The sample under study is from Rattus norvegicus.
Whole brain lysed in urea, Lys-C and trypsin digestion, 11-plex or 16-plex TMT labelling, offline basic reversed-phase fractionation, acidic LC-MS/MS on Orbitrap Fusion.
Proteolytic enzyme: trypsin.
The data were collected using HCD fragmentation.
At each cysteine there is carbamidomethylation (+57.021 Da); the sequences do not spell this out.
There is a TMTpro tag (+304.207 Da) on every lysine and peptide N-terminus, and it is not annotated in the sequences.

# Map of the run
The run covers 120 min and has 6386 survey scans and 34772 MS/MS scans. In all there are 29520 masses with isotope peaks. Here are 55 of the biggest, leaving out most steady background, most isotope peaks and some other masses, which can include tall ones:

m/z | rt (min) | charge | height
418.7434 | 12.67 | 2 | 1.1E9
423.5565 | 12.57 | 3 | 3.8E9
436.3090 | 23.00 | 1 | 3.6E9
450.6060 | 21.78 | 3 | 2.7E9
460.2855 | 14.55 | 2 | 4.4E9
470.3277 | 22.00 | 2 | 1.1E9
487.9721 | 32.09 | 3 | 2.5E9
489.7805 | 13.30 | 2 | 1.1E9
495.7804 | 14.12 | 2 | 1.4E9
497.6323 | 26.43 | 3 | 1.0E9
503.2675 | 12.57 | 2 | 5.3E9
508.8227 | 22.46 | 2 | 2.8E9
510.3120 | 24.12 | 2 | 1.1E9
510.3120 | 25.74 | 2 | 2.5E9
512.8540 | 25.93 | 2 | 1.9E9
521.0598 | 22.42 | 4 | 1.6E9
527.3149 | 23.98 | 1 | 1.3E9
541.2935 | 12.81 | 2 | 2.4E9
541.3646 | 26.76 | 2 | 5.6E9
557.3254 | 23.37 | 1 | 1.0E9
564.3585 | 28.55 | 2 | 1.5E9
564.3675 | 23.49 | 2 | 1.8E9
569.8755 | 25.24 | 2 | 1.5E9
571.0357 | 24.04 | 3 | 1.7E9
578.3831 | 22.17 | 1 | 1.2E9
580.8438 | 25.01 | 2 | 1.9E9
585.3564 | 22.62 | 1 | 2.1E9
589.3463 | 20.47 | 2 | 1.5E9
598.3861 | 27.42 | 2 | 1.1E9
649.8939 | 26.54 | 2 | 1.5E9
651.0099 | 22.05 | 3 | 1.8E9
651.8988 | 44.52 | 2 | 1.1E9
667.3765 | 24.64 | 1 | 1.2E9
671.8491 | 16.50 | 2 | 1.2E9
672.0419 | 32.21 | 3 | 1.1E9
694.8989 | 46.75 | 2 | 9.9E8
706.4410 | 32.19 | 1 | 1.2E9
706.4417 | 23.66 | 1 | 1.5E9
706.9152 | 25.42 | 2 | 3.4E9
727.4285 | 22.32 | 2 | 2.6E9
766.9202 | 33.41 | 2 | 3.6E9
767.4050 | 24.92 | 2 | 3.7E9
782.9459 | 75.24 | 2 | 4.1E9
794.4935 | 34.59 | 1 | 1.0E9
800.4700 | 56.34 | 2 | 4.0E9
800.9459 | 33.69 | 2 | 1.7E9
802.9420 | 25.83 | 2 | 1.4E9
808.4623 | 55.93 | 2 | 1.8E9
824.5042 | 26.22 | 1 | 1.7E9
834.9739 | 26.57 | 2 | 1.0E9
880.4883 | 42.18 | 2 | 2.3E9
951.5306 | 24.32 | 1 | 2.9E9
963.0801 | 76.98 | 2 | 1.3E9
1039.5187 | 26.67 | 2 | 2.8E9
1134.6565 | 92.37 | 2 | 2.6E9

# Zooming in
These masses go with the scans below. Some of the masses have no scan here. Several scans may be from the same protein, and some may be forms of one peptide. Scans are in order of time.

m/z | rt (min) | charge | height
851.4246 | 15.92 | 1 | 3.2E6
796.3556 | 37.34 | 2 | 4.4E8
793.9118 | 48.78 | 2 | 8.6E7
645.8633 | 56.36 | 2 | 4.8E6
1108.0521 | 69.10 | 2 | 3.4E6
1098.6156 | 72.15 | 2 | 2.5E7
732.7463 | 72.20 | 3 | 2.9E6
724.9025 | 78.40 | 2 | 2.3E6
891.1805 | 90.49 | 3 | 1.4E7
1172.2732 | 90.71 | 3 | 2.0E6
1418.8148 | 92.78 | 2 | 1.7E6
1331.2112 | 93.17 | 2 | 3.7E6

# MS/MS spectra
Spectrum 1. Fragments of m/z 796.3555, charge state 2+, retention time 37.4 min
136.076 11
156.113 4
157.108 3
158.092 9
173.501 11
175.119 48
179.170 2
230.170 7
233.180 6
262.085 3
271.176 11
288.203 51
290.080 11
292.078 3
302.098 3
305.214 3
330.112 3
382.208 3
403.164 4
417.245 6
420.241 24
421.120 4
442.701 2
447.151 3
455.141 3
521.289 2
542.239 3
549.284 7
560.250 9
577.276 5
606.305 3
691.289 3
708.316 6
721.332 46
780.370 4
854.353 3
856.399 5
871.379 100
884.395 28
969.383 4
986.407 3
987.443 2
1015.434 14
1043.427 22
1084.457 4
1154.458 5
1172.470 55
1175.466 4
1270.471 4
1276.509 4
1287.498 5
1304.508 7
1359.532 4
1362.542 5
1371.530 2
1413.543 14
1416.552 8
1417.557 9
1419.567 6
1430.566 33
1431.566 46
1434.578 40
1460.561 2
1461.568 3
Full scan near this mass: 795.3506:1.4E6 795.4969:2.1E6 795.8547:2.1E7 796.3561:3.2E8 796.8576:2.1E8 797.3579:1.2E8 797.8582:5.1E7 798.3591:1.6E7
Fragment ions: {"y1": 175.119, "y2": 288.203, "y3": 417.245, "y4": 577.276, "y5": 708.316, "y6": 871.379, "y7": 986.407, "y8": 1043.427, "y9": 1172.470, "b1": 420.241, "b2": 549.284, "b3": 606.305, "b4": 721.332, "b5": 884.395, "b6": 1015.434, "b7": 1175.466, "b8": 1304.508, "y1-H2O": 157.108, "y1-NH3": 158.092, "y2-NH3": 271.176, "y4-NH3": 560.250, "y5-NH3": 691.289, "y6-NH3": 854.353, "y7-NH3": 969.383, "y9-H2O": 1154.458, "a2": 521.289, "a5": 856.399, "a6": 987.443, "a8": 1276.509, "internal CE-CO": 262.085, "internal CE": 290.080, "internal MC": 292.078, "internal EGD": 302.098, "internal CEL": 403.164, "internal MCE": 421.120, "internal YMC": 455.141, "Imm-Y": 136.076, "intact tag": 305.214}
Potential peptides:
1) DEGDYMCELR [0.99]
Protein: Thy-1 membrane glycoprotein (Thy1, P01830)

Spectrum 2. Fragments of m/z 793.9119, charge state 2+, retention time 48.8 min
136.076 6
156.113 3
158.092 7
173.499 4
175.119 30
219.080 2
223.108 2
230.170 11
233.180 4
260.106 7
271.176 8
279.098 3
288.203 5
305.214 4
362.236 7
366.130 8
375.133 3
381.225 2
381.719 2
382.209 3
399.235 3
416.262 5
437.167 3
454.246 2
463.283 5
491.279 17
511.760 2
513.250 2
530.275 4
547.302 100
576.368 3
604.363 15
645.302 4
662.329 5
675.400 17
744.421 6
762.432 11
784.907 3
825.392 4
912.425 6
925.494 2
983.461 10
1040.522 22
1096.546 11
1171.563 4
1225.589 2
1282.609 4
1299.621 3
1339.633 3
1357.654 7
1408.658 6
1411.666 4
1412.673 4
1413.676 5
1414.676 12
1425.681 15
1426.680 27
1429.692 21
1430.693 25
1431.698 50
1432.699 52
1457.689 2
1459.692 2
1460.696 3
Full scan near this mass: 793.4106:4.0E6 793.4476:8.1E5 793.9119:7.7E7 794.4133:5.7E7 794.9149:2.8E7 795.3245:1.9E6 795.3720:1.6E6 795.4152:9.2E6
Fragment ions: {"y1": 175.119, "y2": 288.203, "y3": 416.262, "y4": 547.302, "y5": 662.329, "y6": 825.392, "y7": 912.425, "y8": 983.461, "y9": 1096.546, "y10": 1225.589, "b1": 362.236, "b2": 491.279, "b3": 604.363, "b4": 675.400, "b5": 762.432, "b6": 925.494, "b7": 1040.522, "b8": 1171.563, "b9": 1299.621, "y1-NH3": 158.092, "y2-NH3": 271.176, "y3-NH3": 399.235, "y4-NH3": 530.275, "y5-NH3": 645.302, "b5-H2O": 744.421, "a2": 463.283, "a3": 576.368, "prec-H2O(2+)": 784.907, "internal MQ": 260.106, "internal YD": 279.098, "internal SYD": 366.130, "internal DMQ": 375.133, "internal ASYD": 437.167, "Imm-Y": 136.076, "intact tag": 305.214}
Potential peptides:
1) GELASYDMQLR [0.99]
Protein: Isocitrate dehydrogenase [NAD] subunit beta, mitochondrial (Idh3B, Q68FX0)

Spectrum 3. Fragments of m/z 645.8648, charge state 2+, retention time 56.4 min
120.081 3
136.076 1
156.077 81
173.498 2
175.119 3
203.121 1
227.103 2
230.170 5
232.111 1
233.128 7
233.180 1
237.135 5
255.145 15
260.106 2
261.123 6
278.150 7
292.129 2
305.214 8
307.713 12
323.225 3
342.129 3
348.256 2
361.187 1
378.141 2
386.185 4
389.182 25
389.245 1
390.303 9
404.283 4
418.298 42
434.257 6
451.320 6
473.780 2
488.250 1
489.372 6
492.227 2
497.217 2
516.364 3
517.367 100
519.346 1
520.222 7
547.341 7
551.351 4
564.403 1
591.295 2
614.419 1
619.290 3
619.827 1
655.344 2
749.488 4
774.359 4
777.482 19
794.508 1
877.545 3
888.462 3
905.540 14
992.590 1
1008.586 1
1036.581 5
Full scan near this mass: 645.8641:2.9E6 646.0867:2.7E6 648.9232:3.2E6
Fragment ions: {"y1": 156.077, "y2": 255.145, "y3": 386.185, "y6": 774.359, "b1": 418.298, "b2": 517.367, "b3": 614.419, "b4": 777.482, "b5": 905.540, "b6": 1036.581, "y2-H2O": 237.135, "y4-NH3": 497.217, "a1": 390.303, "a2": 489.372, "a4": 749.488, "a5": 877.545, "a6": 1008.586, "internal QM-CO": 232.111, "internal PY-CO": 233.128, "internal QM": 260.106, "internal PY": 261.123, "internal YQ": 292.129, "internal PYQ": 389.182, "internal VPYQ": 488.250, "internal PYQM": 520.222, "internal PYQMV": 619.290, "Imm-Y": 136.076, "intact tag": 305.214}
Potential peptides:
1) LVPYQMVH [0.99]
Protein: Cytochrome c oxidase subunit 5B, mitochondrial (Cox5b, P12075)

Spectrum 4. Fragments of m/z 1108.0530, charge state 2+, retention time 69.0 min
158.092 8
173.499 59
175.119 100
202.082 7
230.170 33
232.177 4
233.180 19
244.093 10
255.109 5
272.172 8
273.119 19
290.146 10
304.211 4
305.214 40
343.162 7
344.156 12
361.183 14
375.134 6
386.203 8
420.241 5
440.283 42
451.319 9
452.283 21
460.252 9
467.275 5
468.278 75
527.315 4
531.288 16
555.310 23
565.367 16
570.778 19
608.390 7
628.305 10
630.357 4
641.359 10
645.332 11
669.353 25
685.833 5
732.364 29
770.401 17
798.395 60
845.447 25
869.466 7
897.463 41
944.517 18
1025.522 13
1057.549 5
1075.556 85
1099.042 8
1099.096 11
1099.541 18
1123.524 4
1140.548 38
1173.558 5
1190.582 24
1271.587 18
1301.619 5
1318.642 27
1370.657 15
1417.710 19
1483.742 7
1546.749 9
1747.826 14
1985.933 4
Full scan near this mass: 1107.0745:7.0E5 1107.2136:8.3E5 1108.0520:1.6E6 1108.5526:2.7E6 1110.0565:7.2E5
Fragment ions: {"y1": 175.119, "y2": 290.146, "y3": 361.183, "y4": 460.252, "y5": 531.288, "y6": 645.332, "y7": 732.364, "y8": 845.447, "y9": 944.517, "y10": 1075.556, "y11": 1190.582, "y12": 1318.642, "y13": 1417.710, "y14": 1546.749, "y16": 1747.826, "b1": 468.278, "b2": 555.310, "b3": 669.353, "b4": 798.395, "b5": 897.463, "b6": 1025.522, "b7": 1140.548, "b8": 1271.587, "b9": 1370.657, "b10": 1483.742, "y1-NH3": 158.092, "y2-NH3": 273.119, "y3-NH3": 344.156, "y6-NH3": 628.305, "y10-H2O": 1057.549, "y11-NH3": 1173.558, "y12-NH3": 1301.619, "b7-NH3": 1123.524, "a1": 440.283, "a2": 527.315, "a3": 641.359, "a4": 770.401, "a5": 869.466, "prec-H2O(2+)": 1099.042, "prec-NH3(2+)": 1099.541, "internal SN": 202.082, "internal NE": 244.093, "internal NEV": 343.162, "internal QDM": 375.134, "internal LSNA": 386.203, "intact tag": 305.214}
Potential peptides:
1) YSNEVQDMVLSNAVADR [0.99]
Protein: Stalled ribosome sensor GCN1 (Gcn1, F1LRI5)

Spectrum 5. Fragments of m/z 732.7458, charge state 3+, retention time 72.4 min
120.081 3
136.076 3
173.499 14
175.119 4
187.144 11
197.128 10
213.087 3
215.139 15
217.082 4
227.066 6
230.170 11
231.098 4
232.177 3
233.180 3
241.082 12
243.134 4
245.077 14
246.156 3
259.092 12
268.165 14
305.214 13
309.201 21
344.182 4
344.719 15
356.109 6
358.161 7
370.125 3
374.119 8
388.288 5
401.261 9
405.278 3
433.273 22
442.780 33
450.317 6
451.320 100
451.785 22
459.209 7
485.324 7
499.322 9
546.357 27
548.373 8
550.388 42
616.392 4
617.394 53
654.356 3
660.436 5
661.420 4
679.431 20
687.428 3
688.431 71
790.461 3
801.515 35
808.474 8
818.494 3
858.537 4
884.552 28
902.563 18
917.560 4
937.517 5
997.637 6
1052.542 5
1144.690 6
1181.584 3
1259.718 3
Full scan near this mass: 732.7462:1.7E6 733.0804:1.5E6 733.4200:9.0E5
Fragment ions: {"y1": 451.320, "y2": 550.388, "y3": 679.431, "y4": 808.474, "y5": 937.517, "y6": 1052.542, "y7": 1181.584, "b1": 433.273, "b2": 546.357, "b3": 617.394, "b4": 688.431, "b5": 801.515, "b6": 902.563, "b8": 1144.690, "b9": 1259.718, "y3-H2O": 661.420, "y4-H2O": 790.461, "b6-H2O": 884.552, "b7-H2O": 997.637, "a1": 405.278, "a4": 660.436, "internal LT-CO": 187.144, "internal LT-H2O": 197.128, "internal LT": 215.139, "internal ED-CO": 217.082, "internal ED-H2O": 227.066, "internal EE-CO": 231.098, "internal EE-H2O": 241.082, "internal LE": 243.134, "internal ED": 245.077, "internal EE": 259.092, "internal TLE": 344.182, "internal EDE-H2O": 356.109, "internal LED": 358.161, "internal EDE": 374.119, "internal TLED": 459.209, "intact tag": 305.214}
Potential peptides:
1) QLAALTLEDEEEVK [0.99]
Protein: 1-phosphatidylinositol 4,5-bisphosphate phosphodiesterase beta-1 (Plcb1, P10687)

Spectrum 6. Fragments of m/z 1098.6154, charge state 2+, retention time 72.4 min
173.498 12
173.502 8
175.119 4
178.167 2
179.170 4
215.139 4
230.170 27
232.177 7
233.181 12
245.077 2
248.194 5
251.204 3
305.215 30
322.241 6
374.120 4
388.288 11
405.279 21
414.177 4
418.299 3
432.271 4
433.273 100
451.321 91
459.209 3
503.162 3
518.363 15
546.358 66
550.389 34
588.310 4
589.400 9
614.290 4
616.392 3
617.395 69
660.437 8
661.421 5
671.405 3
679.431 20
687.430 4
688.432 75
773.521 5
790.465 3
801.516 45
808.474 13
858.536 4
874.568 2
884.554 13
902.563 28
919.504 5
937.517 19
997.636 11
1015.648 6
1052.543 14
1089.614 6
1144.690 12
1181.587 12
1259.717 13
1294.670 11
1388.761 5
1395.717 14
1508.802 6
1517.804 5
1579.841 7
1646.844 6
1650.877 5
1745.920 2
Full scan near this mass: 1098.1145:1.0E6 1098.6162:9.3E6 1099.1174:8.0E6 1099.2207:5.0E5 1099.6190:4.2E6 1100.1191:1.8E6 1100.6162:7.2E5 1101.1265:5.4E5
The same neutral mass as scan 5, at another charge and at about the same time. The peaks in common include that scan's b9, y1, y2, y3, y4, y5, y6 and y7.
Fragment ions: {"y1": 451.321, "y2": 550.389, "y3": 679.431, "y4": 808.474, "y5": 937.517, "y6": 1052.543, "y7": 1181.587, "y8": 1294.670, "y9": 1395.717, "y10": 1508.802, "y11": 1579.841, "y12": 1650.877, "b1": 433.273, "b2": 546.358, "b3": 617.395, "b4": 688.432, "b5": 801.516, "b6": 902.563, "b7": 1015.648, "b8": 1144.690, "b9": 1259.717, "b10": 1388.761, "b11": 1517.804, "b12": 1646.844, "b13": 1745.920, "y3-H2O": 661.421, "y4-H2O": 790.465, "y5-H2O": 919.504, "b4-NH3": 671.405, "b6-H2O": 884.554, "b7-H2O": 997.636, "a1": 405.279, "a2": 518.363, "a3": 589.400, "a4": 660.437, "a5": 773.521, "a6": 874.568, "prec-H2O(2+)": 1089.614, "internal LT": 215.139, "internal ED": 245.077, "internal EDE": 374.120, "internal TLED": 459.209, "internal EDEE": 503.162, "intact tag": 305.215}
Potential peptides:
1) QLAALTLEDEEEVK [0.99]
Protein: 1-phosphatidylinositol 4,5-bisphosphate phosphodiesterase beta-1 (Plcb1, P10687)

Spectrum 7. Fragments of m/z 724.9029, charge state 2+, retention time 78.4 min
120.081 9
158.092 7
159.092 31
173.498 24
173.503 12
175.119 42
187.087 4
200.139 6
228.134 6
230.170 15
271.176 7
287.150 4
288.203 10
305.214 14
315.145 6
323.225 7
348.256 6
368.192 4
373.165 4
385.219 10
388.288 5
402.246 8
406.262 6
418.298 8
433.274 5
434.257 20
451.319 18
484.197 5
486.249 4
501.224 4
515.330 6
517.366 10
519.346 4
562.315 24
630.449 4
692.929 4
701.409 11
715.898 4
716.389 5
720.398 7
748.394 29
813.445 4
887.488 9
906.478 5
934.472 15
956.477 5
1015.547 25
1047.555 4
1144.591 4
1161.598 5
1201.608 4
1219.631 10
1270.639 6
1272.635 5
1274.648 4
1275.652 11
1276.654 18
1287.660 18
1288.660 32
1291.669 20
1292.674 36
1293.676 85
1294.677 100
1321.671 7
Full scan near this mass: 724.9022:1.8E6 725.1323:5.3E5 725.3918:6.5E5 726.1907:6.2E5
Fragment ions: {"y1": 175.119, "y2": 288.203, "y3": 402.246, "y4": 515.330, "y5": 701.409, "y6": 887.488, "y7": 1015.547, "b1": 434.257, "b2": 562.315, "b3": 748.394, "b4": 934.472, "b5": 1047.555, "b6": 1161.598, "y1-NH3": 158.092, "y2-NH3": 271.176, "y3-NH3": 385.219, "a1": 406.262, "a3": 720.398, "a4": 906.478, "prec-H2O(2+)": 715.898, "prec-NH3(2+)": 716.389, "internal WWL": 486.249, "internal QWW": 501.224, "Imm-W": 159.092, "intact tag": 305.214}
Potential peptides:
1) EQWWLNLR [0.99]
Protein: ATP-dependent 6-phosphofructokinase, liver type (Pfkl, P30835)

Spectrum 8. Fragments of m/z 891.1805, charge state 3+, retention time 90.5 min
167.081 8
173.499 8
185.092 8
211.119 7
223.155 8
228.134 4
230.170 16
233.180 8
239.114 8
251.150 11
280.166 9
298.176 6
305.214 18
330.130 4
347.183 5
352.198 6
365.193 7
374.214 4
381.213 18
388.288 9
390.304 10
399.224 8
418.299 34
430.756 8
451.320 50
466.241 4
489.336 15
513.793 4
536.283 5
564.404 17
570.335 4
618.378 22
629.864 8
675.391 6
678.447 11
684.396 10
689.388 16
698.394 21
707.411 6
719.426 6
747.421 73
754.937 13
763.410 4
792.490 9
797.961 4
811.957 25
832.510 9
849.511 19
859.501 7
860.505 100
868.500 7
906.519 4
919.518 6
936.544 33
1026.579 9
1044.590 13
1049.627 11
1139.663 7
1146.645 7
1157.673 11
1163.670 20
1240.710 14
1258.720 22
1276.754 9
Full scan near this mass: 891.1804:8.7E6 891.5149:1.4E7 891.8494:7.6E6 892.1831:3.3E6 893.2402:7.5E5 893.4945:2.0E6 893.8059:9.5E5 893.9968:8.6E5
Fragment ions: {"y1": 451.320, "y2": 564.404, "y3": 678.447, "y4": 792.490, "y5": 849.511, "y6": 936.544, "y7": 1049.627, "y8": 1163.670, "y9": 1276.754, "y10(2+)": 707.411, "y14(2+)": 906.519, "b1": 418.299, "b2": 489.336, "b3": 618.378, "b4": 747.421, "b5": 860.505, "b7": 1044.590, "b8": 1157.673, "b9": 1258.720, "b10(2+)": 698.394, "b11(2+)": 754.937, "b12(2+)": 811.957, "b13(2+)": 868.500, "y6-NH3": 919.518, "y8-NH3": 1146.645, "b7-H2O": 1026.579, "b8-H2O": 1139.663, "b9-H2O": 1240.710, "b10-H2O(2+)": 689.388, "b13-H2O(2+)": 859.501, "a1": 390.304, "a4": 719.426, "a5": 832.510, "internal PS-H2O": 167.081, "internal PS": 185.092, "internal TH-CO": 211.119, "internal HL-CO": 223.155, "internal LN": 228.134, "internal TH": 239.114, "internal HL": 251.150, "internal LPS-H2O": 280.166, "internal LPS": 298.176, "internal AEE": 330.130, "internal LTH": 352.198, "internal HLN": 365.193, "internal PSLT": 399.224, "internal THLN": 466.241, "internal PSLTH": 536.283, "intact tag": 305.214}
Potential peptides:
1) LAEELPSLTHLNLSGNNLK [0.99]
Protein: Acidic leucine-rich nuclear phosphoprotein 32 family member B (Anp32b, Q9EST6)

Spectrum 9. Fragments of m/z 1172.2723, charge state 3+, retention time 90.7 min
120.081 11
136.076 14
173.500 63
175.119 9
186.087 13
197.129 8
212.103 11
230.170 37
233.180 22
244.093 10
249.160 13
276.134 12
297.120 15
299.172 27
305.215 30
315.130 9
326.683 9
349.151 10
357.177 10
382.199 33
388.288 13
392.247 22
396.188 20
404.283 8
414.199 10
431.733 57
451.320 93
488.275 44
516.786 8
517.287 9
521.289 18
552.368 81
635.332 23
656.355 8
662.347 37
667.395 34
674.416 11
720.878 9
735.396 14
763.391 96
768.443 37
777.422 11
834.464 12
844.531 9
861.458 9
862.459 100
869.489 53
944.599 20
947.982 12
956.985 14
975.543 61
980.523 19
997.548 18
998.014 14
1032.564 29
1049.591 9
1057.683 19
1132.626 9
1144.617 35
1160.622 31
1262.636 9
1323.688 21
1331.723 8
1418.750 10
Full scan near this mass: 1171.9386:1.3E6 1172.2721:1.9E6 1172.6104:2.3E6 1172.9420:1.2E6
Fragment ions: {"y1": 451.320, "y2": 552.368, "y3": 667.395, "y4": 768.443, "y5": 869.489, "y6": 997.548, "y7": 1144.617, "b1": 392.247, "b2": 521.289, "b3": 635.332, "b4": 763.391, "b5": 862.459, "b6": 975.543, "b7": 1032.564, "b8": 1160.622, "b9": 1323.688, "y6-NH3": 980.523, "b10-H2O": 1418.750, "a4": 735.396, "a5": 834.464, "a8": 1132.626, "internal GQ": 186.087, "internal EN": 244.093, "internal FQ": 276.134, "internal LGQ": 299.172, "internal GQY": 349.151, "internal IEN": 357.177, "Imm-F": 120.081, "Imm-Y": 136.076, "intact tag": 305.215}
Potential peptides:
1) SENQVLGQYIENLM[Oxidation]SASSVFQTTDTK [0.99]
Protein: Short coiled-coil protein (Scoc, Q5RJZ6)

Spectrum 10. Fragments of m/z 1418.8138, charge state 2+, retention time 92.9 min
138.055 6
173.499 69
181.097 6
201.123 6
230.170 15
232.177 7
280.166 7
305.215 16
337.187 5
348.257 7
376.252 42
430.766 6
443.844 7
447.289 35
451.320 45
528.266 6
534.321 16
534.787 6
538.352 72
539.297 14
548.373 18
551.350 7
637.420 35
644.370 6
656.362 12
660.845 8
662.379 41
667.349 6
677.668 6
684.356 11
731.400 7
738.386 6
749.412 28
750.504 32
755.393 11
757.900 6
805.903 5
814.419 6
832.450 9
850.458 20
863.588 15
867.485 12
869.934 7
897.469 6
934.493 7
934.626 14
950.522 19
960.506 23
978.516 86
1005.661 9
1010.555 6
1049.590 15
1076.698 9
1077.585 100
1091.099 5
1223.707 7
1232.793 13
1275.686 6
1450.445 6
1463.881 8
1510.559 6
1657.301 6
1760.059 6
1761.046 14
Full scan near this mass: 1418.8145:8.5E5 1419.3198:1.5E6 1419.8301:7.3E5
Fragment ions: {"y1": 451.320, "y2": 538.352, "y3": 637.420, "y4": 750.504, "y5": 863.588, "y6": 934.626, "y7": 1005.661, "y8": 1076.698, "y10": 1232.793, "y15": 1760.059, "b1": 376.252, "b2": 447.289, "b3": 534.321, "b4": 662.379, "b5": 749.412, "b6": 850.458, "b7": 978.516, "b8": 1077.585, "b10": 1275.686, "b4-H2O": 644.370, "b5-H2O": 731.400, "b6-H2O": 832.450, "b7-H2O": 960.506, "a1": 348.257, "a7": 950.522, "a8": 1049.590, "internal TV": 201.123, "internal PTVTE": 528.266, "intact tag": 305.215}
Potential peptides:
1) AASQSTQVPTVTEGVAAALLVSK [0.99]
Protein: Stalled ribosome sensor GCN1 (Gcn1, F1LRI5)

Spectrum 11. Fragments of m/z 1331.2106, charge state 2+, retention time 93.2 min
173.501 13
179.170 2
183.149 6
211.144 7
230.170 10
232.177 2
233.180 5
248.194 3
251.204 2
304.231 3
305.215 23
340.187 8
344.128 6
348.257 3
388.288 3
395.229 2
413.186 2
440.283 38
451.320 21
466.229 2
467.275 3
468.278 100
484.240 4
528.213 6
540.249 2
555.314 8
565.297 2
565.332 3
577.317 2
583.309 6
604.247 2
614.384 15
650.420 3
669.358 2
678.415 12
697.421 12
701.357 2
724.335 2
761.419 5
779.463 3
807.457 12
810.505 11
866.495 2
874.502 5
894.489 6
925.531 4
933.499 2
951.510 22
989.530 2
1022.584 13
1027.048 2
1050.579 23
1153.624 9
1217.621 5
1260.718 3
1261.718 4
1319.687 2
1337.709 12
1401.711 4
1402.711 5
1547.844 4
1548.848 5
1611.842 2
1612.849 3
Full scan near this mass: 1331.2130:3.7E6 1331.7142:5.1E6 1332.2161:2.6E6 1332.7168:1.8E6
Fragment ions: {"y1": 451.320, "y2": 614.384, "y3": 761.419, "y4": 874.502, "y5": 989.530, "y7": 1217.621, "y9": 1401.711, "y9(2+)": 701.357, "y11": 1611.842, "b1": 468.278, "b2": 565.332, "b3": 678.415, "b4": 807.457, "b5": 894.489, "b6": 951.510, "b7": 1050.579, "b9": 1260.718, "y3-CH4SO": 697.421, "y4-CH4SO": 810.505, "y5-CH4SO": 925.531, "y7-CH4SO": 1153.624, "y9-CH4SO": 1337.709, "y9-CH4SO(2+)": 669.358, "y11-CH4SO": 1547.844, "b6-H2O": 933.499, "a1": 440.283, "a3": 650.420, "a4": 779.463, "a5": 866.495, "a7": 1022.584, "internal PL-CO": 183.149, "internal PL": 211.144, "internal PLE": 340.187, "internal PMD": 344.128, "internal PLPS": 395.229, "internal PSPM": 413.186, "internal PLESG": 484.240, "internal PSPMD": 528.213, "internal PLESGV": 583.309, "internal PMDLM[Oxidation]": 604.247, "intact tag": 305.215, "b9+i": 1261.718, "y9+i": 1402.711, "y11-CH4SO+i": 1548.848, "y11+i": 1612.849}
Potential peptides:
1) YPLESGVPLPSPMDLM[Oxidation]YK [0.99]
Protein: 1-phosphatidylinositol 4,5-bisphosphate phosphodiesterase beta-1 (Plcb1, P10687)

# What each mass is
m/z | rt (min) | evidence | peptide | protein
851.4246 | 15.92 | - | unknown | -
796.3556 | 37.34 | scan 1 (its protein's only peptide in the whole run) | DEGDYMCELR | Thy1 (rests on one peptide)
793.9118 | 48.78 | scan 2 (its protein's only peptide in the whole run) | GELASYDMQLR | Idh3B (rests on one peptide)
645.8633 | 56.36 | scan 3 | LVPYQMVH | Cox5b
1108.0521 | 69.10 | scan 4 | YSNEVQDMVLSNAVADR | Gcn1
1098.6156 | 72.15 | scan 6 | QLAALTLEDEEEVK | Plcb1
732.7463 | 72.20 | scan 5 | QLAALTLEDEEEVK | Plcb1
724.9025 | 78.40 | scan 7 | EQWWLNLR | Pfkl
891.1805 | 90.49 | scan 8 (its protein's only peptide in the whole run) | LAEELPSLTHLNLSGNNLK | Anp32b (rests on one peptide)
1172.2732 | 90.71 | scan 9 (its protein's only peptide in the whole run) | SENQVLGQYIENLM[Oxidation]SASSVFQTTDTK | Scoc (rests on one peptide)
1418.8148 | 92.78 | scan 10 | AASQSTQVPTVTEGVAAALLVSK | Gcn1
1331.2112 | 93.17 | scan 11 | YPLESGVPLPSPMDLM[Oxidation]YK | Plcb1

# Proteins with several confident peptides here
- Scans 4 and 10: 2 peptides of Stalled ribosome sensor GCN1 (Gcn1, F1LRI5). These scans cover residues 476-498 and 2505-2521 of its 2671 residues.
- Scans 5, 6 and 11: 2 peptides of 1-phosphatidylinositol 4,5-bisphosphate phosphodiesterase beta-1 (Plcb1, P10687). These scans cover residues 444-461 and 826-839 of its 1216 residues.